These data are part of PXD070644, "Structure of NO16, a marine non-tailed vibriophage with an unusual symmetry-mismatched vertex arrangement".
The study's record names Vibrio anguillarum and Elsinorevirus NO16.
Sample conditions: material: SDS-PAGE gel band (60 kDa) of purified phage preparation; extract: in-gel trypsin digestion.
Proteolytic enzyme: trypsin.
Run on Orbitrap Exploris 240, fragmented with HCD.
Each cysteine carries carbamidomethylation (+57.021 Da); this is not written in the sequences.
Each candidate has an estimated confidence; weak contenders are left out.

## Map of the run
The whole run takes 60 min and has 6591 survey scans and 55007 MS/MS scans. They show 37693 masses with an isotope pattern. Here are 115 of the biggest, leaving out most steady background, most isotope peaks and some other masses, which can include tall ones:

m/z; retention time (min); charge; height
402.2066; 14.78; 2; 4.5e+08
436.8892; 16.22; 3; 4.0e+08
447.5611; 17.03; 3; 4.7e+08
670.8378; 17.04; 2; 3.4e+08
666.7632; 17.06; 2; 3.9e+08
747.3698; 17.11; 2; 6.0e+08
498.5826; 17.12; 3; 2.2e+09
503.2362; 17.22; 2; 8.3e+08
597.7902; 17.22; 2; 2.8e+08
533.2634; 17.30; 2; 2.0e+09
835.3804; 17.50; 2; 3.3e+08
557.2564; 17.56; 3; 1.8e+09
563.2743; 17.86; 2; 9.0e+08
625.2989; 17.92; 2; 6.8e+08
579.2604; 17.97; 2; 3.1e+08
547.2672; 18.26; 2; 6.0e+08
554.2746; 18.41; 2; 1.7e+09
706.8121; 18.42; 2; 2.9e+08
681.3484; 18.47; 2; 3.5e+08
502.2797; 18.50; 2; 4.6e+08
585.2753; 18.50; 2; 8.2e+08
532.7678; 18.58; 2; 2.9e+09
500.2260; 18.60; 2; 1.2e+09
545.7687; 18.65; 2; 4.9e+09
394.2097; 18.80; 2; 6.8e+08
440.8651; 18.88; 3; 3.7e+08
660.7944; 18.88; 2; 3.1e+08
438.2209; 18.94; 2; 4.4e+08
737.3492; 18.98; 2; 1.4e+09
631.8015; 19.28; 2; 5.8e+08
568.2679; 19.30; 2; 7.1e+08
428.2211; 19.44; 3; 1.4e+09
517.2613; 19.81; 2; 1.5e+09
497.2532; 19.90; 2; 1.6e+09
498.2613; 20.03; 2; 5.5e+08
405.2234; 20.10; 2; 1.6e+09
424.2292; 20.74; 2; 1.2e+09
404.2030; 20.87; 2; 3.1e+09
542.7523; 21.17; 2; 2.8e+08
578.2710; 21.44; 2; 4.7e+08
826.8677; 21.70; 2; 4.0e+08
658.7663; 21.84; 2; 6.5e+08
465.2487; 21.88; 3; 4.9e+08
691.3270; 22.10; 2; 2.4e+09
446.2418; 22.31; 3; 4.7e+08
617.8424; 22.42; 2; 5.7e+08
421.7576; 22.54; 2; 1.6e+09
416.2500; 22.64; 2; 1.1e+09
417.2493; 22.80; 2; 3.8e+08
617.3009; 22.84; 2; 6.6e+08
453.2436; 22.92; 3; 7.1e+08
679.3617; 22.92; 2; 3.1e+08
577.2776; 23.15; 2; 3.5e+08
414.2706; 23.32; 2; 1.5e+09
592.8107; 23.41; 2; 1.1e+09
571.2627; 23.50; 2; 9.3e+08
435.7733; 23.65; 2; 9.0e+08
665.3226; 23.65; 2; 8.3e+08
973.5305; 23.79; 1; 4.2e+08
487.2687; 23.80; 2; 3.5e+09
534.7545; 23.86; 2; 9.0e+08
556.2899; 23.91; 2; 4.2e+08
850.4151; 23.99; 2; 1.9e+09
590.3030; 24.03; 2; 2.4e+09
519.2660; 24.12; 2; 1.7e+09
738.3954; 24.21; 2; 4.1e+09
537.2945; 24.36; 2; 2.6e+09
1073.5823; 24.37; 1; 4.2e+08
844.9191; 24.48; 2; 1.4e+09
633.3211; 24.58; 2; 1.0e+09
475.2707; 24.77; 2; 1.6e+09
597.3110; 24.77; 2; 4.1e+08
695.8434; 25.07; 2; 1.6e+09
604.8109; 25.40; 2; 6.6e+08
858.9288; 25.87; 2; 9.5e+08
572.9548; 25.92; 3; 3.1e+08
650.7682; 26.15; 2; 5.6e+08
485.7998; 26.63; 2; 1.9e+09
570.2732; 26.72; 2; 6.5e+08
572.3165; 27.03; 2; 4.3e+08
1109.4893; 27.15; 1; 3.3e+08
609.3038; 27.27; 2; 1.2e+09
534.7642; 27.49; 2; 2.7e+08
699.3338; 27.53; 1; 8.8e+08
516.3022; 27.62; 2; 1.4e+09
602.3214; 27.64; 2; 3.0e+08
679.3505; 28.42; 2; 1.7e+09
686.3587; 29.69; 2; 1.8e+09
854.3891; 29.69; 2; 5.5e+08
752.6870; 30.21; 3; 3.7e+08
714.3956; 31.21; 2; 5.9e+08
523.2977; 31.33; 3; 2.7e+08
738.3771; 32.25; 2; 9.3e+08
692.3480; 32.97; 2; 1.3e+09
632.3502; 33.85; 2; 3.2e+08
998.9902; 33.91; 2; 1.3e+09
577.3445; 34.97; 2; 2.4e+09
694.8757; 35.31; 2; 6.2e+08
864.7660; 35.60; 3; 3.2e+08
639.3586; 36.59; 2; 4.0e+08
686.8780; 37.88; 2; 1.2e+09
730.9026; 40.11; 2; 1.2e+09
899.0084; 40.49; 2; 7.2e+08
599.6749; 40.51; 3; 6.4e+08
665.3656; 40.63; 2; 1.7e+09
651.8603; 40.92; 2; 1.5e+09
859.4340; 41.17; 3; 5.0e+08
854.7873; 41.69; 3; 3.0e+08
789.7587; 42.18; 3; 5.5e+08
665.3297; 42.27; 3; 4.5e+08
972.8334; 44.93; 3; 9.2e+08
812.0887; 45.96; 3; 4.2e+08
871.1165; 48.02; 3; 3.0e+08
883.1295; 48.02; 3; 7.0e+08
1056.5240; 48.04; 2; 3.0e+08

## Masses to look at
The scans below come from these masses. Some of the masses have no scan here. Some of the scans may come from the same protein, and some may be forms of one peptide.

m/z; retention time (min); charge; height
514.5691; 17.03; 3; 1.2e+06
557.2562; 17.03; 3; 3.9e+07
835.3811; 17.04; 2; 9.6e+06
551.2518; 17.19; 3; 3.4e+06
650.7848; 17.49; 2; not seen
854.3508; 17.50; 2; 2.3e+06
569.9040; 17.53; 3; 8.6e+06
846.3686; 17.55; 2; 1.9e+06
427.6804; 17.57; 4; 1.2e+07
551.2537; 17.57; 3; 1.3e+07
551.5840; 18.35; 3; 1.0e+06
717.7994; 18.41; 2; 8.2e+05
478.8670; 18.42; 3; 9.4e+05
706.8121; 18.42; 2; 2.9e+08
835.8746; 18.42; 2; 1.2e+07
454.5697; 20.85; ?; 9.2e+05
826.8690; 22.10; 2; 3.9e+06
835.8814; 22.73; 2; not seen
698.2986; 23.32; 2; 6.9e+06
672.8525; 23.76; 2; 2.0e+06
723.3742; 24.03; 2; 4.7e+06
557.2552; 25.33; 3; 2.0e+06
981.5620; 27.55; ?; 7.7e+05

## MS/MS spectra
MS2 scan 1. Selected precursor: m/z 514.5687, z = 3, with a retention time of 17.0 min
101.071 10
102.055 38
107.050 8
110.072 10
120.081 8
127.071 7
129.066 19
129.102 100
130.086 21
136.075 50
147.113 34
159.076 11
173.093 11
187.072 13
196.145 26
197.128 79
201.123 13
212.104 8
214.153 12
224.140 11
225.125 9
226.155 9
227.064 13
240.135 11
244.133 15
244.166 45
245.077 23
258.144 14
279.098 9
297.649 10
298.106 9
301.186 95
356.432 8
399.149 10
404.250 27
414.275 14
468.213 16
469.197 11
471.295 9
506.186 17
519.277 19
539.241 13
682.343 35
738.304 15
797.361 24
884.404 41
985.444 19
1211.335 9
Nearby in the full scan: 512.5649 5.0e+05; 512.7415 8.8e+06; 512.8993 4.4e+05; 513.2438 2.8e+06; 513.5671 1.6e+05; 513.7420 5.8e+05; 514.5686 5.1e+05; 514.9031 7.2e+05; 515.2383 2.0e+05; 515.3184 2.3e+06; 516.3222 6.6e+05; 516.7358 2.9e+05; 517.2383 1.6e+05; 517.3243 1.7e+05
Best candidate: QIEDATSDYDKEK
Match probability: 99%
From: Chaperonin GroEL (groL, A0ABD4KMS5)
Labelled peaks: 129.10 [y1-H2O+], 136.08 [imm. Y], 884.40 [y7+], 102.06 [imm. E], 682.34 [y5+], 147.11 [y1+], 404.25 [y3+], 797.36 [y6+], 130.09 [y1-NH3+], 519.28 [y4+], 985.44 [y8+], 468.21 [b4-H2O+], 258.14 [y2-H2O+], 539.24 [b5-H2O+], 214.15 [a2+], 469.20 [b4-NH3+], 224.14 [b2-H2O+], 101.07 [a1+], 225.13 [b2-NH3+]

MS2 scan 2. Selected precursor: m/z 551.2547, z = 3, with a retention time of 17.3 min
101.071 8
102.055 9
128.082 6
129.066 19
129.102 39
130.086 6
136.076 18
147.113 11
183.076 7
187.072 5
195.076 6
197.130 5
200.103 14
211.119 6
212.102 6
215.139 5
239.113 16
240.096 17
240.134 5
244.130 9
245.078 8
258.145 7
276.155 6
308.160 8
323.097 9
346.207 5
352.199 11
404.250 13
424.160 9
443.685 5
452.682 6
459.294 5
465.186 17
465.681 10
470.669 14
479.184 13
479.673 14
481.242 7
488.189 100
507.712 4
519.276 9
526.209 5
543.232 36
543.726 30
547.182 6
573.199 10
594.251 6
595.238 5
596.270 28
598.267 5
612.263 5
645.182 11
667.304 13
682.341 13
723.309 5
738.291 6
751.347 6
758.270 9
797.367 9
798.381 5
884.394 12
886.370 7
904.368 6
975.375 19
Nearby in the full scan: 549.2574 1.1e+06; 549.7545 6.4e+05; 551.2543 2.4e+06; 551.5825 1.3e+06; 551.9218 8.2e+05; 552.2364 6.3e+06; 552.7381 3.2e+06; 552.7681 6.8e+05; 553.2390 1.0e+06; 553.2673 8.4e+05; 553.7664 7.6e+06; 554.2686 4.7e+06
Against scan 1, this peptide measures about 110.06 Da heavier. Recurring here: that scan's y1+, y3+, y4+, y5+, y6+ and y7+.
Best candidate: QQIEDAT(-18.01)SDYDKEK
Match probability: 55%
Other contenders: QQIED(-18.01)ATSDYDKEK 25%; QQIE(-18.01)DATSDYDKEK 5%
The fragments leave the site open.
From: Chaperonin GroEL (groL, A0ABD4KMS5)
Labelled peaks for the leading candidate: 129.10 [y1-H2O+], 596.27 [b5-H2O+], 136.08 [imm. Y], 240.10 [b2-NH3+], 239.11 [b2-H2O+], 667.30 [b6-H2O+], 404.25 [y3+], 682.34 [y5+], 884.39 [y7+], 147.11 [y1+], 352.20 [b3-H2O+], 519.28 [y4+], 102.06 [imm. E], 797.37 [y6+], 101.07 [a1+], 258.15 [y2-H2O+], 481.24 [b4-H2O+], 130.09 [y1-NH3+], 276.16 [y2+]

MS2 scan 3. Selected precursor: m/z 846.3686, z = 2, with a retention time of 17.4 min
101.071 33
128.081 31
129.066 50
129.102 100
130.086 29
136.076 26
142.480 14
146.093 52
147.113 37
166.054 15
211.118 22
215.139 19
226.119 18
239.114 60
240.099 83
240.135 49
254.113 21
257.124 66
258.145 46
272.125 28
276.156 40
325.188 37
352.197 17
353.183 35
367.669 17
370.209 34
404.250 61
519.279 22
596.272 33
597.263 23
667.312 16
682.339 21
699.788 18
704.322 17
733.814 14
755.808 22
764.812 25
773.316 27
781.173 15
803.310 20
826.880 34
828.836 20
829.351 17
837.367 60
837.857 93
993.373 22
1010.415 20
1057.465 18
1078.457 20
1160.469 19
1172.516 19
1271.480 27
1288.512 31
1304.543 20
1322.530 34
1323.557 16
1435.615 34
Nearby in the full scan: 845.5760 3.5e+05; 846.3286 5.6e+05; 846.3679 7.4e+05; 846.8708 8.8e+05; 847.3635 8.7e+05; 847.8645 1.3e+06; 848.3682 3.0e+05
Relative to scan 1, the neutral mass is about 150.04 Da heavier. The peaks in common include scan 1's y1+, y3+, y4+ and y5+.
Best candidate: QQIEDATSDYDKEK and a sodium ion in place of a proton (+21.982 Da), position not fixed by the fragments
Match probability: 90%
From: Chaperonin GroEL (groL, A0ABD4KMS5)
Labelled peaks: 129.10 [y1-H2O+], 837.86 [parent-NH3++], 240.10 [b2-NH3+], 257.12 [b2+], 404.25 [y3+], 837.37 [parent-H2O++], 239.11 [b2-H2O+], 258.15 [y2-H2O+], 276.16 [y2+], 147.11 [y1+], 353.18 [b3-NH3+], 1435.62 [y12+], 370.21 [b3+], 1322.53 [y11+], 101.07 [a1+], 596.27 [b5-H2O+], 1288.51 [b11+], 130.09 [y1-NH3+], 773.32 [b13++], 1271.48 [b11-NH3+], 136.08 [imm. Y], 764.81 [b13-NH3++], 597.26 [b5-NH3+], 519.28 [y4+], 993.37 [b9-NH3+], 682.34 [y5+], 1010.42 [b9+], 1304.54 [y11-H2O+], 1078.46 [y9+], 699.79 [b12-H2O++], 352.20 [b3-H2O+], 667.31 [b6-H2O+]

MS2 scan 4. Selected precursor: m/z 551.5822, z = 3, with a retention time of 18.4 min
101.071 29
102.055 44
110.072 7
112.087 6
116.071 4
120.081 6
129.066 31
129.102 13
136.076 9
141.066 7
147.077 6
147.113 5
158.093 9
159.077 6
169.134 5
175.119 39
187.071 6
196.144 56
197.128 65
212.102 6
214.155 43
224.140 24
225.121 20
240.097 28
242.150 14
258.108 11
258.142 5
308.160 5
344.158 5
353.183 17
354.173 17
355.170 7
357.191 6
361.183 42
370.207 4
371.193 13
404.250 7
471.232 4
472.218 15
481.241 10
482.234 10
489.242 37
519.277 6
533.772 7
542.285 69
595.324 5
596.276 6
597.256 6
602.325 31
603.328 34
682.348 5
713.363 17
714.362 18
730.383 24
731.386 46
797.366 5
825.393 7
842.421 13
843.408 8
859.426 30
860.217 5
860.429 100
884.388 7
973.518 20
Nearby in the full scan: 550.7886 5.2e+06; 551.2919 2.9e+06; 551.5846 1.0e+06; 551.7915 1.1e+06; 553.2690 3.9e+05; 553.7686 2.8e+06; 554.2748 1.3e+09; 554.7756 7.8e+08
Compared with scan 3, this peptide measures about 39.00 Da lighter. Shared peaks include scan 3's y1+, y3+, y4+ and y5+.
Best candidate: (-17.03)-QQIEDATSDYDKEK
Match probability: 90%
From: Chaperonin GroEL (groL, A0ABD4KMS5)
Labelled peaks: 102.06 [imm. E], 101.07 [imm. Q], 240.10 [b2+], 353.18 [b3+], 129.10 [y1-H2O+], 136.08 [imm. Y], 404.25 [y3+], 884.39 [y7+], 212.10 [a2+], 519.28 [y4+], 597.26 [b5+], 147.11 [y1+], 258.14 [y2-H2O+], 797.37 [y6+], 682.35 [y5+]
Probably mixed in: QLEQLQGER (2+, m/z 550.79): 175.12 [y1+], 242.15 [b2+], 361.18 [y3+], 371.19 [b3+], 489.24 [y4+], 602.33 [y5+], 730.38 [y6+], 859.43 [y7+]

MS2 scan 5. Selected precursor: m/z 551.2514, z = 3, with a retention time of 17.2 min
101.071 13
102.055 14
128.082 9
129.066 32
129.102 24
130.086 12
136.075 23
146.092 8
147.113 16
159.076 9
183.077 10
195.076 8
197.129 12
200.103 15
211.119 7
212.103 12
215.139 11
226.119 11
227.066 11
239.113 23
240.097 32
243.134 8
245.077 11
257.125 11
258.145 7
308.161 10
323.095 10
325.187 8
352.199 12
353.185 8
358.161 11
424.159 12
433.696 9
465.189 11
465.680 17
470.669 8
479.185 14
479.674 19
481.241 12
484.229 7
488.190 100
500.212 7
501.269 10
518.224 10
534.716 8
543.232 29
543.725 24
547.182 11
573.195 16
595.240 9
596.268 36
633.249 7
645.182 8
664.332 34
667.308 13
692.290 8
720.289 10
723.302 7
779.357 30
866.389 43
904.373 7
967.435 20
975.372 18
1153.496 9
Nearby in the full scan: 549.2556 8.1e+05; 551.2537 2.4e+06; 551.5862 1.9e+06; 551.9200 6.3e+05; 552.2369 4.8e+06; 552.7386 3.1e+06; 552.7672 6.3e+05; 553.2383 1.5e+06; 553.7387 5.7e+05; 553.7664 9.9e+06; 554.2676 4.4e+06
Best candidate: QQIEDATSDYD(-18.01)KEK
Match probability: 55%
Other contenders: QQIEDATSDYDKE(-18.01)K 30%
The fragments leave the site open.
From: Chaperonin GroEL (groL, A0ABD4KMS5)
Labelled peaks for the leading candidate: 866.39 [y7+], 596.27 [b5-H2O+], 664.33 [y5+], 240.10 [b2-NH3+], 779.36 [y6+], 129.10 [y1-H2O+], 239.11 [b2-H2O+], 136.08 [imm. Y], 967.44 [y8+], 147.11 [y1+], 102.06 [imm. E], 101.07 [a1+], 667.31 [b6-H2O+], 481.24 [b4-H2O+], 352.20 [b3-H2O+], 130.09 [y1-NH3+], 358.16 [internal IED], 257.13 [b2+], 518.22 [internal YD(-18.01)KE], 501.27 [y4+], 1153.50 [y10+], 433.70 [y7++], 353.19 [b3-NH3+], 258.15 [y2-H2O+], 484.23 [y8++], 633.25 [y11-NH3++]

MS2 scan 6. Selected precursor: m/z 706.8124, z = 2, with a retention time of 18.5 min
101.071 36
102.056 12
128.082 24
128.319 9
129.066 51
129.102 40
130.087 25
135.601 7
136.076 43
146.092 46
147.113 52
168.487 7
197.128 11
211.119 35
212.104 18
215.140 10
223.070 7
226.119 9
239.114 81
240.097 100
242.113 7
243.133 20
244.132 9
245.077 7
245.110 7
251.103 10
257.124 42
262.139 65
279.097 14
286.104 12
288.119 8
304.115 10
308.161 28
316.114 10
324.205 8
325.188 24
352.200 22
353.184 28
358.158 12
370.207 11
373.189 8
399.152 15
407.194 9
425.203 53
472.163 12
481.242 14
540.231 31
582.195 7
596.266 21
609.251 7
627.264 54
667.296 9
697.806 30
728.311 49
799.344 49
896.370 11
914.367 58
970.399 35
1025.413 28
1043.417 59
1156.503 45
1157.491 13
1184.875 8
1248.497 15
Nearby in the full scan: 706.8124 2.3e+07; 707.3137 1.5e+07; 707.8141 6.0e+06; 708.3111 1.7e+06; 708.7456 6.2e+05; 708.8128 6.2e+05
Compared with scan 3, the neutral mass is about 279.11 Da lighter. The peaks in common include scan 3's b2+, b3+ and y1+. Shifted by that mass: scan 3's y9+ to 799.34 (y7+ here), y11+ to 1043.42 (y9+ here), y12+ to 1156.50 (y10+ here).
Best candidate: QQIEDATSDYDK
Match probability: 99%
From: Chaperonin GroEL (groL, A0ABD4KMS5)
Labelled peaks: 240.10 [b2-NH3+], 239.11 [b2-H2O+], 262.14 [y2+], 1043.42 [y9+], 914.37 [y8+], 627.26 [y5+], 425.20 [y3+], 147.11 [y1+], 728.31 [y6+], 799.34 [y7+], 1156.50 [y10+], 136.08 [imm. Y], 257.12 [b2+], 129.10 [y1-H2O+], 101.07 [a1+], 970.40 [b9-H2O+], 540.23 [y4+], 697.81 [parent-H2O++], 1025.41 [y9-H2O+], 353.18 [b3-NH3+], 130.09 [y1-NH3+], 352.20 [b3-H2O+], 596.27 [b5-H2O+], 243.13 [internal IE], 1248.50 [b11-H2O+], 279.10 [internal DY], 481.24 [b4-H2O+], 102.06 [imm. E], 286.10 [internal TSD-H2O], 358.16 [internal IED], 896.37 [y8-H2O+], 370.21 [b3+], 251.10 [internal DY-CO], 316.11 [internal EDA], 304.12 [internal TSD], 215.14 [internal IE-CO], 667.30 [b6-H2O+], 407.19 [y3-H2O+], 244.13 [y2-H2O+], 288.12 [internal DAT], 245.08 [internal ED], 245.11 [y2-NH3+], 609.25 [y5-H2O+]

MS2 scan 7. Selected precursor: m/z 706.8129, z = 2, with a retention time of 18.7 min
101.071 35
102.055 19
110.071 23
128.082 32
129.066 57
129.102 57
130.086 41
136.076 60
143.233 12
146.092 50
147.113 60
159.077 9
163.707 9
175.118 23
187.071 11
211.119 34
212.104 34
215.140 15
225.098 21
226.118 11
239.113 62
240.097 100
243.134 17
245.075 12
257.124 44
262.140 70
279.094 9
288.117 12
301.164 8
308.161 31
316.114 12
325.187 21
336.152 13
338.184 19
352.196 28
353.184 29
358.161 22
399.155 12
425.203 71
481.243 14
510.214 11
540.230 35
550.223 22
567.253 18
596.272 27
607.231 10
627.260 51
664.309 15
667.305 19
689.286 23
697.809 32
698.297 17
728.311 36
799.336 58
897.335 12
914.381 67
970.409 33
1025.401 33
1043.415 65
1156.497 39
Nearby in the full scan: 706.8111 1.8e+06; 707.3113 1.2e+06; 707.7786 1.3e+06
The same precursor as scan 6 and at about the same time. Shared peaks include that scan's y2+, y3+, y4+, y5+, y6+, y8+, y9+ and y10+.
Best candidate: QQIEDATSDYDK
Match probability: 99%
From: Chaperonin GroEL (groL, A0ABD4KMS5)
Labelled peaks: 240.10 [b2-NH3+], 425.20 [y3+], 262.14 [y2+], 914.38 [y8+], 1043.42 [y9+], 239.11 [b2-H2O+], 147.11 [y1+], 136.08 [imm. Y], 129.10 [y1-H2O+], 627.26 [y5+], 257.12 [b2+], 130.09 [y1-NH3+], 1156.50 [y10+], 728.31 [y6+], 540.23 [y4+], 101.07 [a1+], 970.41 [b9-H2O+], 1025.40 [y9-H2O+], 697.81 [parent-H2O++], 353.18 [b3-NH3+], 352.20 [b3-H2O+], 596.27 [b5-H2O+], 358.16 [internal IED], 667.31 [b6-H2O+], 102.06 [imm. E], 243.13 [internal IE], 698.30 [parent-NH3++], 215.14 [internal IE-CO], 481.24 [b4-H2O+], 245.08 [internal ED], 288.12 [internal DAT], 316.11 [internal EDA], 187.07 [internal DA], 159.08 [internal DA-CO]

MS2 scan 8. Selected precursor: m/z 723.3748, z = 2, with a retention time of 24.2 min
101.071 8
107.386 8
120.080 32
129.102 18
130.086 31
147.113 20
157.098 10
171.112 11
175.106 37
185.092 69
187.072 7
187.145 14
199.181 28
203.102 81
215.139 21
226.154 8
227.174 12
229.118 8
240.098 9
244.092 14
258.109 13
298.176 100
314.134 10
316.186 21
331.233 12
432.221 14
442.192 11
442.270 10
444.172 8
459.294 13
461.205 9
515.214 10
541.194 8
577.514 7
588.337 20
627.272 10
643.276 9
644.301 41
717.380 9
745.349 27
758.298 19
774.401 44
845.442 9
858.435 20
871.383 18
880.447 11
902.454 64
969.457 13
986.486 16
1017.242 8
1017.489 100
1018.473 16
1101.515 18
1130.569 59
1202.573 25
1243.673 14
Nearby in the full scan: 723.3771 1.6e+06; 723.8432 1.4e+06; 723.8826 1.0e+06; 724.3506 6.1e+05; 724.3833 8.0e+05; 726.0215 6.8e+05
Best candidate: TTIIDGAGEEQAIK
Match probability: 99%
From: Chaperonin GroEL (groL, A0ABD4KMS5)
Labelled peaks: 1017.49 [y10+], 298.18 [b3-H2O+], 203.10 [b2+], 185.09 [b2-H2O+], 902.45 [y9+], 1130.57 [y11+], 774.40 [y7+], 175.11 [a2+], 130.09 [y1-NH3+], 199.18 [internal II-CO], 215.14 [internal TI], 316.19 [b3+], 858.44 [b9+], 588.34 [y5+], 147.11 [y1+], 129.10 [y1-H2O+], 187.15 [internal TI-CO], 1243.67 [y12+], 244.09 [internal DGA], 969.46 [b10-H2O+], 459.29 [y4+], 258.11 [internal EQ], 331.23 [y3+], 227.17 [internal II], 442.27 [y4-NH3+], 845.44 [y8+], 240.10 [internal EQ-H2O], 717.38 [y6+], 229.12 [internal ID], 444.17 [internal GEEQ], 101.07 [imm. Q], 187.07 [internal GE]

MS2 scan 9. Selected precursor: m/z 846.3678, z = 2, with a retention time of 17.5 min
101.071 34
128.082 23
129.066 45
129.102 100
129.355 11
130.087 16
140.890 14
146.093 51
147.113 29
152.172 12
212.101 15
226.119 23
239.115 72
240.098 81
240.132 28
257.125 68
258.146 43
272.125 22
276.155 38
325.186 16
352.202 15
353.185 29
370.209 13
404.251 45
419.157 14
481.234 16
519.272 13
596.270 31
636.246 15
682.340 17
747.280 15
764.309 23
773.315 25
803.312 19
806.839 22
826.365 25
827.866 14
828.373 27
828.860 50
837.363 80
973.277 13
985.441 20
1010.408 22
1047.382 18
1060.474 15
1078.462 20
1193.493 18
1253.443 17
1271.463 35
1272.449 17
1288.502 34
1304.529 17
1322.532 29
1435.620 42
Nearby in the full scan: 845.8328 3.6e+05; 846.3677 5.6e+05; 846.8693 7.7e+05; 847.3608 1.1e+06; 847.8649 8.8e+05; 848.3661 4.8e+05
The same precursor as scan 3 and at about the same time. A modification may sit on another residue here, which would move the fragments between the two sites. The peaks in common include that scan's b13++, y1+, y2+, y3+, y4+, y5+, y11+ and y12+.
Best candidate: QQIEDATSDYDKEK and a sodium ion in place of a proton (+21.982 Da), position not fixed by the fragments
Match probability: 90%
From: Chaperonin GroEL (groL, A0ABD4KMS5)
Labelled peaks: 129.10 [y1-H2O+], 240.10 [b2-NH3+], 837.36 [parent-H2O++], 239.12 [b2-H2O+], 257.13 [b2+], 404.25 [y3+], 258.15 [y2-H2O+], 1435.62 [y12+], 276.16 [y2+], 1271.46 [b11-NH3+], 1288.50 [b11+], 101.07 [a1+], 147.11 [y1+], 353.19 [b3-NH3+], 1322.53 [y11+], 773.32 [b13++], 764.31 [b13-H2O++], 1010.41 [b9+], 985.44 [y8+], 1193.49 [y10+], 1304.53 [y11-H2O+], 682.34 [y5+], 130.09 [y1-NH3+], 481.23 [b4-H2O+], 352.20 [b3-H2O+], 370.21 [b3+], 519.27 [y4+]

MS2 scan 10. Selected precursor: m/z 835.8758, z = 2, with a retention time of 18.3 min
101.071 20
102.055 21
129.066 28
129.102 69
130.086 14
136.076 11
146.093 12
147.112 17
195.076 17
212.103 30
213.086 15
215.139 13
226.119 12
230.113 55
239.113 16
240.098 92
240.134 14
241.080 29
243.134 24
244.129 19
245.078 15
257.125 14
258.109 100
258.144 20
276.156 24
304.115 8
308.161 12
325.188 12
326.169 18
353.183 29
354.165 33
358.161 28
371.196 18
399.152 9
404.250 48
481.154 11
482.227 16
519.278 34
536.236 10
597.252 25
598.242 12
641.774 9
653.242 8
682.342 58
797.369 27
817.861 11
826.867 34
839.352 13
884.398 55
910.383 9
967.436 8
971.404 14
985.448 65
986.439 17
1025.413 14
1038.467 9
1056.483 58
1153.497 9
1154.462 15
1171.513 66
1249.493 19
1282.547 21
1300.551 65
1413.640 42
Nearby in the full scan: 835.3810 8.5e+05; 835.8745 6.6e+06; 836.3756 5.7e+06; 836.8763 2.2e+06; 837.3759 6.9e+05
Compared with scan 4, this peptide measures about 18.01 Da heavier. Shared peaks include that scan's y1+, y3+, y4+, y5+, y6+ and y7+. Moved by the same mass: scan 4's b2+ to 258.11, b3+ to 371.20.
Best candidate: Q(+0.98)QIEDATSDYDKEK
Match probability: 50%
Other contenders: QQ(+0.98)IEDATSDYDKEK 50%
The fragments leave the site open.
From: Chaperonin GroEL (groL, A0ABD4KMS5)
Labelled peaks for the leading candidate: 258.11 [b2+], 240.10 [b2-H2O+], 129.10 [y1-H2O+], 1171.51 [y10+], 985.45 [y8+], 1300.55 [y11+], 1056.48 [y9+], 682.34 [y5+], 230.11 [a2+], 884.40 [y7+], 404.25 [y3+], 1413.64 [y12+], 826.87 [parent-H2O++], 519.28 [y4+], 354.17 [b3-NH3+], 353.18 [b3-H2O+], 241.08 [b2-NH3+], 358.16 [internal IED], 797.37 [y6+], 597.25 [b5-H2O+], 243.13 [internal IE], 276.16 [y2+], 1282.55 [y11-H2O+], 102.06 [a1+], 258.14 [y2-H2O+], 101.07 [imm. Q], 244.13 [internal DK], 1249.49 [b11-H2O+], 371.20 [b3+], 147.11 [y1+], 482.23 [b4-H2O+], 245.08 [internal ED], 971.40 [b9-H2O+], 130.09 [y1-NH3+], 215.14 [internal IE-CO], 598.24 [b5-NH3+], 136.08 [imm. Y], 481.15 [internal SDYD], 536.24 [internal YDKE], 1153.50 [y10-H2O+], 641.77 [y11-H2O++], 1038.47 [y9-H2O+], 967.44 [y8-H2O+], 304.12 [internal TSD]

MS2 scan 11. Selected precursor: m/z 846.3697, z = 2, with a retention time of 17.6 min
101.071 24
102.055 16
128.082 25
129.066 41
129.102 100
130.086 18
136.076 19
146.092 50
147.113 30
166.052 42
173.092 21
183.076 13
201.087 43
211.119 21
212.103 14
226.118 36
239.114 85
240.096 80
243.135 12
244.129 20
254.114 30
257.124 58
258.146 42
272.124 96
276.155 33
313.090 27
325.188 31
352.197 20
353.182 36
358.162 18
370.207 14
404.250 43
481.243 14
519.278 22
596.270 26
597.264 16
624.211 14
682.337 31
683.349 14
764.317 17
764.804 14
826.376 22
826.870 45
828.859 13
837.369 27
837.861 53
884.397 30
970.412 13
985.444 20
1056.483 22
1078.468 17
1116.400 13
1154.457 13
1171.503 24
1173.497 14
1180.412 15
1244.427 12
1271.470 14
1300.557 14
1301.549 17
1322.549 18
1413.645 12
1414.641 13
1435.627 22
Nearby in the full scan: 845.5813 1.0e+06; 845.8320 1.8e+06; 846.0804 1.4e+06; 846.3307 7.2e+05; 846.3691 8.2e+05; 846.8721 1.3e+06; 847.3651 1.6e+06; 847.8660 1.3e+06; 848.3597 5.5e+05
The same precursor as scan 3 and at about the same time. A modification may sit on another residue here, which would move the fragments between the two sites. The peaks in common include that scan's b3+, y1+, y2+, y3+, y4+, y5+, y11+ and y12+.
Best candidate: QQIEDATSDYDKEK plus a sodium ion in place of a proton (+21.982 Da), site not determined
Match probability: 90%
From: Chaperonin GroEL (groL, A0ABD4KMS5)
Labelled peaks: 129.10 [y1-H2O+], 239.11 [b2-H2O+], 240.10 [b2-NH3+], 257.12 [b2+], 837.86 [parent-NH3++], 404.25 [y3+], 258.15 [y2-H2O+], 353.18 [b3-NH3+], 276.16 [y2+], 682.34 [y5+], 884.40 [y7+], 147.11 [y1+], 837.37 [parent-H2O++], 1171.50 [y10+], 101.07 [a1+], 1056.48 [y9+], 519.28 [y4+], 1435.63 [y12+], 173.09 [internal AT], 985.44 [y8+], 244.13 [internal DK], 352.20 [b3-H2O+], 136.08 [imm. Y], 1322.55 [y11+], 130.09 [y1-NH3+], 764.32 [b13-H2O++], 102.06 [imm. E], 764.80 [b13-NH3++], 1271.47 [b11-NH3+], 370.21 [b3+]

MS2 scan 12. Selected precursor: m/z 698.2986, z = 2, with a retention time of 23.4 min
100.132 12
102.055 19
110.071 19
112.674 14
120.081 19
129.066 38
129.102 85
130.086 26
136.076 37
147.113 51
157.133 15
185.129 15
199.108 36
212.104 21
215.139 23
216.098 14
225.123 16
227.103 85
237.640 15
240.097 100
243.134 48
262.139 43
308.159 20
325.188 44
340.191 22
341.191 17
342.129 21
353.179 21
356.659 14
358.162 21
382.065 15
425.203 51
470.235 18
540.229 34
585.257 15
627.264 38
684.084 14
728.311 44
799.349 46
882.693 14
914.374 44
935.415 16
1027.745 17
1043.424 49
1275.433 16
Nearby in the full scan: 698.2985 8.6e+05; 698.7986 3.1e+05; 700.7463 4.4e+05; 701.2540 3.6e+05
Relative to scan 6, this peptide measures about 17.03 Da lighter. The peaks in common include scan 6's y2+, y3+, y4+, y5+, y6+, y7+, y8+ and y9+. Shifted by that mass: scan 6's b2+ to 240.10, b3+ to 353.18.
Best candidate: (-17.03)-QQIEDATSDYDK
Match probability: 99%
From: Chaperonin GroEL (groL, A0ABD4KMS5)
Labelled peaks: 240.10 [b2+], 129.10 [y1-H2O+], 425.20 [y3+], 147.11 [y1+], 1043.42 [y9+], 243.13 [internal IE], 799.35 [y7+], 914.37 [y8+], 728.31 [y6+], 325.19 [a3+], 262.14 [y2+], 627.26 [y5+], 136.08 [imm. Y], 540.23 [y4+], 130.09 [y1-NH3+], 215.14 [internal IE-CO], 212.10 [a2+], 353.18 [b3+], 358.16 [internal IED], 102.06 [imm. E], 225.12 [internal IE-H2O]

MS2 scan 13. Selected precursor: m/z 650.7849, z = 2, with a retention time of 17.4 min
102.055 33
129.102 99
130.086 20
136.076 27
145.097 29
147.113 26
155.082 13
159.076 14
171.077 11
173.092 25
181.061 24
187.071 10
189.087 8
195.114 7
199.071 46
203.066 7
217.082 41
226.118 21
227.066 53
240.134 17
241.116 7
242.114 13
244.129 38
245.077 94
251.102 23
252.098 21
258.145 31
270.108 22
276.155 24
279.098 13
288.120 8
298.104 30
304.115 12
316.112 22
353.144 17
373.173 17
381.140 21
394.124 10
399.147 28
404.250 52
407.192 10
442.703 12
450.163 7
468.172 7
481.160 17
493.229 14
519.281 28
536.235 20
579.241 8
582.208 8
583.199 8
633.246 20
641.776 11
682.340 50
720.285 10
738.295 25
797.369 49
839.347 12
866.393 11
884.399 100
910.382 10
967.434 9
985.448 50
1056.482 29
Relative to scan 1, this peptide measures about 241.13 Da lighter. Recurring here: scan 1's y1+, y3+, y4+, y5+, y6+, y7+ and y8+.
Best candidate: EDATSDYDKEK
Match probability: 90%
From: Chaperonin GroEL (groL, A0ABD4KMS5)
Labelled peaks: 884.40 [y7+], 129.10 [y1-H2O+], 245.08 [b2+], 227.07 [b2-H2O+], 404.25 [y3+], 682.34 [y5+], 985.45 [y8+], 797.37 [y6+], 217.08 [a2+], 244.13 [internal DK], 102.06 [a1+], 258.15 [y2-H2O+], 298.10 [b3-H2O+], 145.10 [internal AT-CO], 1056.48 [y9+], 399.15 [b4-H2O+], 519.28 [y4+], 136.08 [imm. Y], 147.11 [y1+], 173.09 [internal AT], 276.16 [y2+], 251.10 [internal DY-CO], 316.11 [b3+], 130.09 [y1-NH3+], 536.24 [internal YDKE], 481.16 [internal SDYD], 373.17 [internal DKE], 493.23 [y8++], 159.08 [internal DA-CO], 155.08 [internal AT-H2O], 279.10 [internal DY], 442.70 [y7++], 304.12 [internal TSD], 866.39 [y7-H2O+], 641.78 [parent-H2O++], 171.08 [internal TS-H2O], 407.19 [internal YDK], 394.12 [internal DYD], 187.07 [internal DA], 967.43 [y8-H2O+], 288.12 [a3+], 189.09 [internal TS], 203.07 [internal SD]

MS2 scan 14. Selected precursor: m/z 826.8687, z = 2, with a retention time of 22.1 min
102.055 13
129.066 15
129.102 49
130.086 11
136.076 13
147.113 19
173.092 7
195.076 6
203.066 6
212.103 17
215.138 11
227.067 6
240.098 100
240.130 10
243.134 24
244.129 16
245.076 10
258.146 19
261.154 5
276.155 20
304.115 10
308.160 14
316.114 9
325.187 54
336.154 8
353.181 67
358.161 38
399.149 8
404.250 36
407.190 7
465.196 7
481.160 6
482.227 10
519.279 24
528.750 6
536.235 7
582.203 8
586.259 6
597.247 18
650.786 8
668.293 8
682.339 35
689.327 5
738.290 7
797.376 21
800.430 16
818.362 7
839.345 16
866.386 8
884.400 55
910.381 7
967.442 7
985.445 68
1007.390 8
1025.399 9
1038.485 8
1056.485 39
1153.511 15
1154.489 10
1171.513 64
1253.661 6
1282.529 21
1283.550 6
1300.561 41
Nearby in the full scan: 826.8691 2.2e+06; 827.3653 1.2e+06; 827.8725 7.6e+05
The same neutral mass as scan 4, at another charge, but 4 min later. Shared peaks include that scan's b3+, b5+, y1+, y3+, y4+, y5+, y6+ and y7+.
Best candidate: (-17.03)-QQIEDATSDYDKEK
Match probability: 99%
From: Chaperonin GroEL (groL, A0ABD4KMS5)
Labelled peaks: 240.10 [b2+], 985.45 [y8+], 353.18 [b3+], 1171.51 [y10+], 884.40 [y7+], 325.19 [a3+], 129.10 [y1-H2O+], 1300.56 [y11+], 1056.49 [y9+], 358.16 [internal IED], 404.25 [y3+], 682.34 [y5+], 243.13 [internal IE], 519.28 [y4+], 1282.53 [y11-H2O+], 797.38 [y6+], 276.16 [y2+], 258.15 [y2-H2O+], 147.11 [y1+], 597.25 [b5+], 212.10 [a2+], 244.13 [internal DK], 839.35 [b8-NH3+], 1153.51 [y10-H2O+], 102.06 [imm. E], 136.08 [imm. Y], 215.14 [internal IE-CO], 130.09 [y1-NH3+], 1154.49 [y10-NH3+], 482.23 [b4+], 304.12 [internal TSD], 245.08 [internal ED], 316.11 [internal EDA], 866.39 [y7-H2O+], 650.79 [y11++], 1038.49 [y9-H2O+], 336.15 [b3-NH3+], 668.29 [b6+], 407.19 [internal YDK], 465.20 [b4-NH3+], 173.09 [internal AT], 536.24 [internal YDKE], 967.44 [y8-H2O+], 818.36 [parent-NH3++], 227.07 [internal ED-H2O], 481.16 [internal SDYD], 1283.55 [y11-NH3+], 528.75 [y9++], 586.26 [y10++], 203.07 [internal SD]

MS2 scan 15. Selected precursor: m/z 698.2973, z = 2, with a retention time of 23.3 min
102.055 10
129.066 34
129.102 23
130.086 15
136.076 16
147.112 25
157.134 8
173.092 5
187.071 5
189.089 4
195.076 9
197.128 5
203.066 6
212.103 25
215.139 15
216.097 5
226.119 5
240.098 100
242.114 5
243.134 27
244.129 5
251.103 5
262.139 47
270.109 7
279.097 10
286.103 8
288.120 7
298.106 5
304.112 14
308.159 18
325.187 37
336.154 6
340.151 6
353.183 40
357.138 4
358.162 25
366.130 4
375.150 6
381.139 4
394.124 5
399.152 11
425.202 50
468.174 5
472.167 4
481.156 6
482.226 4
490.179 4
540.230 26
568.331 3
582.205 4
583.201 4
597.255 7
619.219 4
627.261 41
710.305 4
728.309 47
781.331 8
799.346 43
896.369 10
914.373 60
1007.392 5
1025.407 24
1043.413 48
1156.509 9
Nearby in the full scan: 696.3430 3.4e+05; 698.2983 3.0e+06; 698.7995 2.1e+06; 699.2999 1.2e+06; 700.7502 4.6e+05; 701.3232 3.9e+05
Same precursor as scan 12 and at about the same time. The peaks in common include scan 12's y2+, y3+, y4+, y5+, y6+, y7+, y8+ and y9+.
Best candidate: (-17.03)-QQIEDATSDYDK
Match probability: 99%
From: Chaperonin GroEL (groL, A0ABD4KMS5)
Labelled peaks: 240.10 [b2+], 914.37 [y8+], 425.20 [y3+], 1043.41 [y9+], 262.14 [y2+], 728.31 [y6+], 799.35 [y7+], 627.26 [y5+], 353.18 [b3+], 325.19 [a3+], 243.13 [internal IE], 540.23 [y4+], 358.16 [internal IED], 147.11 [y1+], 212.10 [a2+], 1025.41 [y9-H2O+], 129.10 [y1-H2O+], 136.08 [imm. Y], 215.14 [internal IE-CO], 130.09 [y1-NH3+], 304.11 [internal TSD], 279.10 [internal DY], 896.37 [y8-H2O+], 102.06 [imm. E], 1156.51 [y10+], 286.10 [internal TSD-H2O], 781.33 [y7-H2O+], 597.26 [b5+], 288.12 [internal DAT], 270.11 [internal DAT-H2O], 481.16 [internal SDYD], 340.15 [internal IED-H2O], 336.15 [b3-NH3+], 375.15 [internal DATS], 203.07 [internal SD], 244.13 [y2-H2O+], 173.09 [internal AT], 394.12 [internal DYD], 187.07 [internal DA], 251.10 [internal DY-CO], 482.23 [b4+], 710.31 [y6-H2O+], 189.09 [internal TS], 366.13 [internal SDY]

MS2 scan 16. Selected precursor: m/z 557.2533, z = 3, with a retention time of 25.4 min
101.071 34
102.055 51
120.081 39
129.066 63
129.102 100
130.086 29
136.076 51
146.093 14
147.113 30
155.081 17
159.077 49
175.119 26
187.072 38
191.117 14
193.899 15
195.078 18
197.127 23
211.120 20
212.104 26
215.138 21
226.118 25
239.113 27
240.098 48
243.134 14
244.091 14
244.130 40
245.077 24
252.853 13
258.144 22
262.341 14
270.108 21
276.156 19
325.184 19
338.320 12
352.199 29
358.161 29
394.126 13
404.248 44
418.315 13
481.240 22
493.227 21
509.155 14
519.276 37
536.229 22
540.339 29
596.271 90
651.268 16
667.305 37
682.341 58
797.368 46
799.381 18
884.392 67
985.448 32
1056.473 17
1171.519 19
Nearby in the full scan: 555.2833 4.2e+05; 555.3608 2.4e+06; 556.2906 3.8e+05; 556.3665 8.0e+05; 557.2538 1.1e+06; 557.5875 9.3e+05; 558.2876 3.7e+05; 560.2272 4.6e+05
Compared with scan 4, this peptide measures about 17.01 Da heavier. Recurring here: that scan's y1+, y3+, y4+, y5+, y6+ and y7+.
Best candidate: QQIEDATSDYDKEK
Match probability: 90%
From: Chaperonin GroEL (groL, A0ABD4KMS5)
Labelled peaks: 129.10 [y1-H2O+], 596.27 [b5-H2O+], 884.39 [y7+], 682.34 [y5+], 102.06 [imm. E], 136.08 [imm. Y], 159.08 [internal DA-CO], 240.10 [b2-NH3+], 797.37 [y6+], 404.25 [y3+], 244.13 [internal DK], 187.07 [internal DA], 519.28 [y4+], 667.31 [b6-H2O+], 101.07 [a1+], 985.45 [y8+], 147.11 [y1+], 358.16 [internal IED], 130.09 [y1-NH3+], 352.20 [b3-H2O+], 239.11 [b2-H2O+], 245.08 [internal ED], 481.24 [b4-H2O+], 258.14 [y2-H2O+], 493.23 [y8++], 215.14 [internal IE-CO], 276.16 [y2+], 1171.52 [y10+], 1056.47 [y9+], 243.13 [internal IE], 394.13 [internal DYD]

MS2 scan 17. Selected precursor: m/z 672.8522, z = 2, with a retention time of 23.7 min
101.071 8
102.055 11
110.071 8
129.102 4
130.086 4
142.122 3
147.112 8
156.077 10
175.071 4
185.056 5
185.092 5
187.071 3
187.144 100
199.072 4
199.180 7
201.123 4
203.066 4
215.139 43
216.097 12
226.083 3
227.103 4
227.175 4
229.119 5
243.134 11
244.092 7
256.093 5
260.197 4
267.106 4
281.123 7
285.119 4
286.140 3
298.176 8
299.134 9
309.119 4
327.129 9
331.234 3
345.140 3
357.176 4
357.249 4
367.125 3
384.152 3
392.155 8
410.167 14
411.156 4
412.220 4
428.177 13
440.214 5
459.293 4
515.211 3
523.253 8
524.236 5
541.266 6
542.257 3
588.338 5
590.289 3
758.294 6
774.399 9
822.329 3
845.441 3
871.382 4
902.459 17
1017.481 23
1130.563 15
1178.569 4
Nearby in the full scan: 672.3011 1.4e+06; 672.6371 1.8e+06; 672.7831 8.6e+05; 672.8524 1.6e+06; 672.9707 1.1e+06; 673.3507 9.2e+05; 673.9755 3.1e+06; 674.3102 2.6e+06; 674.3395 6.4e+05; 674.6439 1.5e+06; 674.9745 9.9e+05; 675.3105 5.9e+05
Compared with scan 8, this peptide measures about 101.05 Da lighter. Shared peaks include that scan's y3+, y4+, y5+, y7+, y8+, y9+, y10+ and y11+. Shifted by that mass: that scan's b3+ to 215.14 (b2+ here).
Best candidate: TIIDGAGEEQAIK
Match probability: 99%
From: Chaperonin GroEL (groL, A0ABD4KMS5)
Labelled peaks: 187.14 [a2+], 215.14 [b2+], 1017.48 [y10+], 902.46 [y9+], 1130.56 [y11+], 102.06 [imm. E], 774.40 [y7+], 101.07 [imm. Q], 147.11 [y1+], 199.18 [internal II-CO], 244.09 [internal DGA], 229.12 [internal ID], 588.34 [y5+], 129.10 [y1-H2O+], 459.29 [y4+], 201.12 [internal ID-CO], 357.18 [internal IDGA], 260.20 [y2+], 130.09 [y1-NH3+], 227.18 [internal II], 845.44 [y8+], 286.14 [internal IDG], 331.23 [y3+], 187.07 [internal GE]

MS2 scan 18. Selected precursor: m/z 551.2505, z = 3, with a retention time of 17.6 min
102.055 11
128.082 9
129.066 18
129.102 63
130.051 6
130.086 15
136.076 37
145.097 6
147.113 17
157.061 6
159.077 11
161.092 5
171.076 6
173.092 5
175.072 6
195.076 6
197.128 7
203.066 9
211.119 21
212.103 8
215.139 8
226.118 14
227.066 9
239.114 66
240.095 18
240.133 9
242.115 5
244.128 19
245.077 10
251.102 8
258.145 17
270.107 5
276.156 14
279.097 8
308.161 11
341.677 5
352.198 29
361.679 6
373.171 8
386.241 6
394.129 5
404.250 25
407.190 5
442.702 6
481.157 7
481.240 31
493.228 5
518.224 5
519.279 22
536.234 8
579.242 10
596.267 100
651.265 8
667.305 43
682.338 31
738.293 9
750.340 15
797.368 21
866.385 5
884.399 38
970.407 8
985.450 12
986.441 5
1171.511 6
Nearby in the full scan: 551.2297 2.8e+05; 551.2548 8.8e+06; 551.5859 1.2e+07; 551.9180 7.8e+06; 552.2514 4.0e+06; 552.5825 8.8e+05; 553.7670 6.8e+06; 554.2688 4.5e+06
Against scan 16, this peptide measures about 18.01 Da lighter. Shared peaks include that scan's y3+, y4+, y5+, y6+, y7+, y8+, y8++ and y10+.
Best candidate: QQIE(-18.01)DATSDYDKEK
Match probability: 60%
Other contenders: QQIED(-18.01)ATSDYDKEK 30%
The fragments leave the site open.
From: Chaperonin GroEL (groL, A0ABD4KMS5)
Labelled peaks for the leading candidate: 596.27 [b5+], 239.11 [b2-H2O+], 129.10 [y1-H2O+], 667.31 [b6+], 884.40 [y7+], 136.08 [imm. Y], 682.34 [y5+], 481.24 [b4+], 352.20 [b3-H2O+], 404.25 [y3+], 519.28 [y4+], 797.37 [y6+], 244.13 [internal DK], 240.10 [b2-NH3+], 147.11 [y1+], 258.15 [y2-H2O+], 750.34 [b7-H2O+], 130.09 [y1-NH3+], 276.16 [y2+], 985.45 [y8+], 102.06 [imm. E], 579.24 [b5-NH3+], 227.07 [internal E(-18.01)D], 203.07 [internal SD], 536.23 [internal YDKE], 251.10 [internal DY-CO], 970.41 [b9+], 279.10 [internal DY], 373.17 [internal DKE], 481.16 [internal SDYD], 386.24 [y3-H2O+], 442.70 [y7++], 175.07 [internal SD-CO], 145.10 [internal AT-CO], 1171.51 [y10+], 866.39 [y7-H2O+], 173.09 [internal AT], 341.68 [y5++], 493.23 [y8++], 407.19 [internal YDK]

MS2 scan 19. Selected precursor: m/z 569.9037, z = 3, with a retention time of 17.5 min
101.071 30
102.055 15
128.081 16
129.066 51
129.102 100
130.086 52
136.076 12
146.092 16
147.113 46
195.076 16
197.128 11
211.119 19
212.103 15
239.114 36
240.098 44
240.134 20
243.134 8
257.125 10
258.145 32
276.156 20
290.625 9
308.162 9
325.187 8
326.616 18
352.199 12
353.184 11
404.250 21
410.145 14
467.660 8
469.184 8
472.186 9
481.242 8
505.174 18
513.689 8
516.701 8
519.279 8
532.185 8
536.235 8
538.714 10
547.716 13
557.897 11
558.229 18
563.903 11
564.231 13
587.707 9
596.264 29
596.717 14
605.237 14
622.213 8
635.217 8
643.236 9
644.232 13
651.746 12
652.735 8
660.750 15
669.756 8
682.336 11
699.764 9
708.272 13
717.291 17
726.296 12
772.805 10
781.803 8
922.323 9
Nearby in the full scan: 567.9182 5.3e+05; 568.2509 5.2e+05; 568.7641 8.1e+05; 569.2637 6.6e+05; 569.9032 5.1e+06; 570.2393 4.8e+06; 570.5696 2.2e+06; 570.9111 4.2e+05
Compared with scan 16, this peptide measures about 37.95 Da heavier. The peaks in common include that scan's y1+, y2+, y3+, y4+ and y5+.
Best candidate: QQIEDATSDYDKEK and a calcium ion in place of two protons (+37.947 Da), position not fixed by the fragments
Match probability: 90%
From: Chaperonin GroEL (groL, A0ABD4KMS5)
Labelled peaks: 129.10 [y1-H2O+], 130.09 [y1-NH3+], 147.11 [y1+], 240.10 [b2-NH3+], 239.11 [b2-H2O+], 258.15 [y2-H2O+], 101.07 [a1+], 596.26 [b5-H2O+], 404.25 [y3+], 276.16 [y2+], 717.29 [y12-H2O++], 102.06 [imm. E], 660.75 [y11-H2O++], 596.72 [y10-NH3++], 605.24 [y10++], 547.72 [y9++], 708.27 [b12-NH3++], 564.23 [parent-NH3+++], 136.08 [imm. Y], 726.30 [y12++], 352.20 [b3-H2O+], 353.18 [b3-NH3+], 682.34 [y5+], 563.90 [parent-H2O+++], 538.71 [y9-H2O++], 257.13 [b2+], 481.24 [b4-H2O+], 669.76 [y11++], 781.80 [y13-NH3++], 243.13 [internal IE], 536.24 [internal YDKE], 519.28 [y4+]

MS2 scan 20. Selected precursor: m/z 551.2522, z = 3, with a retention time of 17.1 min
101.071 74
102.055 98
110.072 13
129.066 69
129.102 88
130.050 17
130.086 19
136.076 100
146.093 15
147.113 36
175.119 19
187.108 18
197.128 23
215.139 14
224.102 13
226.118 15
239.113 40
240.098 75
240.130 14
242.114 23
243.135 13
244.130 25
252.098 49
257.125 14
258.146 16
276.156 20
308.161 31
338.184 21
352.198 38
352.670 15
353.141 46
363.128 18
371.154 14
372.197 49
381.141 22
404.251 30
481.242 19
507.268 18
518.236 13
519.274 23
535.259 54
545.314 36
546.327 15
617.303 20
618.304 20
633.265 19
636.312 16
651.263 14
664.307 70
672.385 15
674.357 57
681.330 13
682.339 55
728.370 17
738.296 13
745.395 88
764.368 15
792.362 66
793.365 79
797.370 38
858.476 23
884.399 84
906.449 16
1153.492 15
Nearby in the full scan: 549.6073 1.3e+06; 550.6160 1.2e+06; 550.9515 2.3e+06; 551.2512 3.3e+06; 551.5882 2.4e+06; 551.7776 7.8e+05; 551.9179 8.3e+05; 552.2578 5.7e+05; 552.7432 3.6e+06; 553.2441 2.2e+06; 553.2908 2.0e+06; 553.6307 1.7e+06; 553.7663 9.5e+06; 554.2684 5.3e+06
Relative to scan 16, this peptide measures about 18.00 Da lighter. Shared peaks include that scan's y1+, y2+, y3+, y4+, y5+, y6+ and y7+. Moved by the same mass: scan 16's y10+ to 1153.49.
Best candidate: QQIED(-18.01)ATSDYDKEK
Match probability: 50%
Other contenders: QQIEDAT(-18.01)SDYDKEK 30%
The fragments leave the site open.
From: Chaperonin GroEL (groL, A0ABD4KMS5)
Labelled peaks for the leading candidate: 136.08 [imm. Y], 102.06 [imm. E], 129.10 [y1-H2O+], 884.40 [y7+], 240.10 [b2-NH3+], 101.07 [a1+], 682.34 [y5+], 239.11 [b2-H2O+], 352.20 [b3-H2O+], 797.37 [y6+], 147.11 [y1+], 404.25 [y3+], 519.27 [y4+], 276.16 [y2+], 481.24 [b4-H2O+], 633.27 [y11-NH3++], 130.09 [y1-NH3+], 258.15 [y2-H2O+], 1153.49 [y10+], 257.13 [b2+]

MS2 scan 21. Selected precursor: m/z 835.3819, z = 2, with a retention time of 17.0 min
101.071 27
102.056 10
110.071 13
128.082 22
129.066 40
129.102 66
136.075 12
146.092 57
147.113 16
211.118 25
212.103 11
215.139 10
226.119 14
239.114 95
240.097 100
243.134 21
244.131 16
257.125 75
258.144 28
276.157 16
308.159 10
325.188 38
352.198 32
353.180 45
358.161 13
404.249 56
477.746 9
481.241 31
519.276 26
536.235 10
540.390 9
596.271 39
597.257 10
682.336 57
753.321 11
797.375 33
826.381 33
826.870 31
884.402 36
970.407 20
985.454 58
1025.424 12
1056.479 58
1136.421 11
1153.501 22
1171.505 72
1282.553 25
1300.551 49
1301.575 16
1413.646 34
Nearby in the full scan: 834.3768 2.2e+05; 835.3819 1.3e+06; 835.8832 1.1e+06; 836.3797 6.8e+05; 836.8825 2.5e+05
Same neutral mass as scan 16, at another charge, but 8 min earlier. The peaks in common include scan 16's y3+, y4+, y5+, y6+, y7+, y8+, y9+ and y10+.
Best candidate: QQIEDATSDYDKEK
Match probability: 99%
From: Chaperonin GroEL (groL, A0ABD4KMS5)
Labelled peaks: 240.10 [b2-NH3+], 239.11 [b2-H2O+], 257.13 [b2+], 1171.51 [y10+], 129.10 [y1-H2O+], 1056.48 [y9+], 985.45 [y8+], 682.34 [y5+], 404.25 [y3+], 1300.55 [y11+], 353.18 [b3-NH3+], 596.27 [b5-H2O+], 884.40 [y7+], 1413.65 [y12+], 797.38 [y6+], 826.38 [parent-H2O++], 352.20 [b3-H2O+], 826.87 [parent-NH3++], 481.24 [b4-H2O+], 258.14 [y2-H2O+], 101.07 [a1+], 519.28 [y4+], 1282.55 [y11-H2O+], 1153.50 [y10-H2O+], 243.13 [internal IE], 970.41 [b9-H2O+], 147.11 [y1+], 276.16 [y2+], 244.13 [internal DK], 358.16 [internal IED], 136.08 [imm. Y], 753.32 [b13-H2O++], 102.06 [imm. E], 536.24 [internal YDKE], 215.14 [internal IE-CO], 597.26 [b5-NH3+]

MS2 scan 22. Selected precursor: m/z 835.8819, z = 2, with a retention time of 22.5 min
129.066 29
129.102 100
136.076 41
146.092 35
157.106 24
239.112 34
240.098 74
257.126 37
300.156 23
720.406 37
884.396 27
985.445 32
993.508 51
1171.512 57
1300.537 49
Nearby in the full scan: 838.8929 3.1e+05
Best candidate: QQIEDATSDYDKEK at M+1
Match probability: 90%
From: Chaperonin GroEL (groL, A0ABD4KMS5)
Labelled peaks: 129.10 [y1-H2O+], 240.10 [b2-NH3+], 1171.51 [y10+], 1300.54 [y11+], 136.08 [imm. Y], 257.13 [b2+], 239.11 [b2-H2O+], 985.45 [y8+], 884.40 [y7+]

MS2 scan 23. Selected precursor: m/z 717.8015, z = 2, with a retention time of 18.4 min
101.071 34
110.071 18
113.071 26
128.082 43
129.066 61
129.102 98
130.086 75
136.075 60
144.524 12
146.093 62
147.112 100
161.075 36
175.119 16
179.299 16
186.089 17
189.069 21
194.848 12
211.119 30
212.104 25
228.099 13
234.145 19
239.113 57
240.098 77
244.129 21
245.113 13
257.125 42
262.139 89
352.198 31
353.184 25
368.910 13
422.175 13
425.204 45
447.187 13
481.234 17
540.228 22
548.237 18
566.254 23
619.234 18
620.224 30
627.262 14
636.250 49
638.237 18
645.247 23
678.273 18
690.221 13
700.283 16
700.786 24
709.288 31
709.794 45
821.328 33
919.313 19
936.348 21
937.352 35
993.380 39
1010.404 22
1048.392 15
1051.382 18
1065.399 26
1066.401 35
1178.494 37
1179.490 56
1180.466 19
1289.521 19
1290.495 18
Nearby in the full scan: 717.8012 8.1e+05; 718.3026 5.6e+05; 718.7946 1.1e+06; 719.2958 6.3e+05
Against scan 7, this peptide measures about 21.98 Da heavier. The peaks in common include that scan's b2+, y1+, y2+, y3+, y4+ and y5+. Shifted by that mass: that scan's y8+ to 936.35, y9+ to 1065.40, y10+ to 1178.49.
Best candidate: QQIEDATSDYDK with a sodium ion in place of a proton (+21.982 Da); the site is not settled
Match probability: 90%
From: Chaperonin GroEL (groL, A0ABD4KMS5)
Labelled peaks: 147.11 [y1+], 129.10 [y1-H2O+], 262.14 [y2+], 240.10 [b2-NH3+], 130.09 [y1-NH3+], 136.08 [imm. Y], 239.11 [b2-H2O+], 636.25 [b5+], 425.20 [y3+], 709.79 [parent-NH3++ 13C], 257.13 [b2+], 993.38 [b9-NH3+], 1178.49 [y10+], 101.07 [a1+], 709.29 [parent-NH3++], 352.20 [b3-H2O+], 1065.40 [y9+], 353.18 [b3-NH3+], 1010.40 [b9+], 540.23 [y4+], 244.13 [y2-H2O+], 936.35 [y8+], 1289.52 [y11-NH3+], 919.31 [y8-NH3+], 619.23 [b5-NH3+], 481.23 [b4-H2O+], 627.26 [y5+], 245.11 [y2-NH3+]

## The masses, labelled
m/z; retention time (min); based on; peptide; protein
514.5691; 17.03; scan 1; QIEDATSDYDKEK; groL
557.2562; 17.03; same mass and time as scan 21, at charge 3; QQIEDATSDYDKEK; groL
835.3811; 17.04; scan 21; QQIEDATSDYDKEK; groL
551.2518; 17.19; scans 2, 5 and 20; QQIEDATSDYD(-18.01)KEK (site uncertain); groL
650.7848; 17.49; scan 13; EDATSDYDKEK; groL
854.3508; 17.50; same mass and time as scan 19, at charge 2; QQIEDATSDYDKEK with a calcium ion in place of two protons (+37.947 Da); the site is not settled; groL
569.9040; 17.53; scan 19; QQIEDATSDYDKEK with a calcium ion in place of two protons (+37.947 Da); the site is not settled; groL
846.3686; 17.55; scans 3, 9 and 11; QQIEDATSDYDKEK plus a sodium ion in place of a proton (+21.982 Da), site not determined; groL
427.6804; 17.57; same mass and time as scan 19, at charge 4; QQIEDATSDYDKEK with a calcium ion in place of two protons (+37.947 Da); the site is not settled; groL
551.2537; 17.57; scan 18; QQIE(-18.01)DATSDYDKEK (site uncertain); groL
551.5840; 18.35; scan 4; (-17.03)-QQIEDATSDYDKEK; groL
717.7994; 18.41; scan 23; QQIEDATSDYDK + a sodium ion in place of a proton (+21.982 Da) (site open); groL
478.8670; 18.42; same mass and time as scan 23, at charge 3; QQIEDATSDYDK + a sodium ion in place of a proton (+21.982 Da) (site open); groL
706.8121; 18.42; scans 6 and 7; QQIEDATSDYDK; groL
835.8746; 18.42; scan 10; Q(+0.98)QIEDATSDYDKEK (site uncertain); groL
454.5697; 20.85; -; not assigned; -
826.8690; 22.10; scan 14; (-17.03)-QQIEDATSDYDKEK; groL
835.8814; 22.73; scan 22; QQIEDATSDYDKEK at M+1; groL
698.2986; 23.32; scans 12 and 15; (-17.03)-QQIEDATSDYDK; groL
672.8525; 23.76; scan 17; TIIDGAGEEQAIK; groL
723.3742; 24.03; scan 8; TTIIDGAGEEQAIK; groL
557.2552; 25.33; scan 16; QQIEDATSDYDKEK; groL
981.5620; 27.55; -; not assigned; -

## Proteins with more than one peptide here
- Scans 1, 2, 3, 4, 5, 6, 7, 8, 9, 10, 11, 12, 13, 14, 15, 16, 17, 18, 19, 20, 21, 22 and 23: 6 peptides of Chaperonin GroEL (groL, A0ABD4KMS5). These scans cover residues 330-343 and 351-364 of its 544 residues.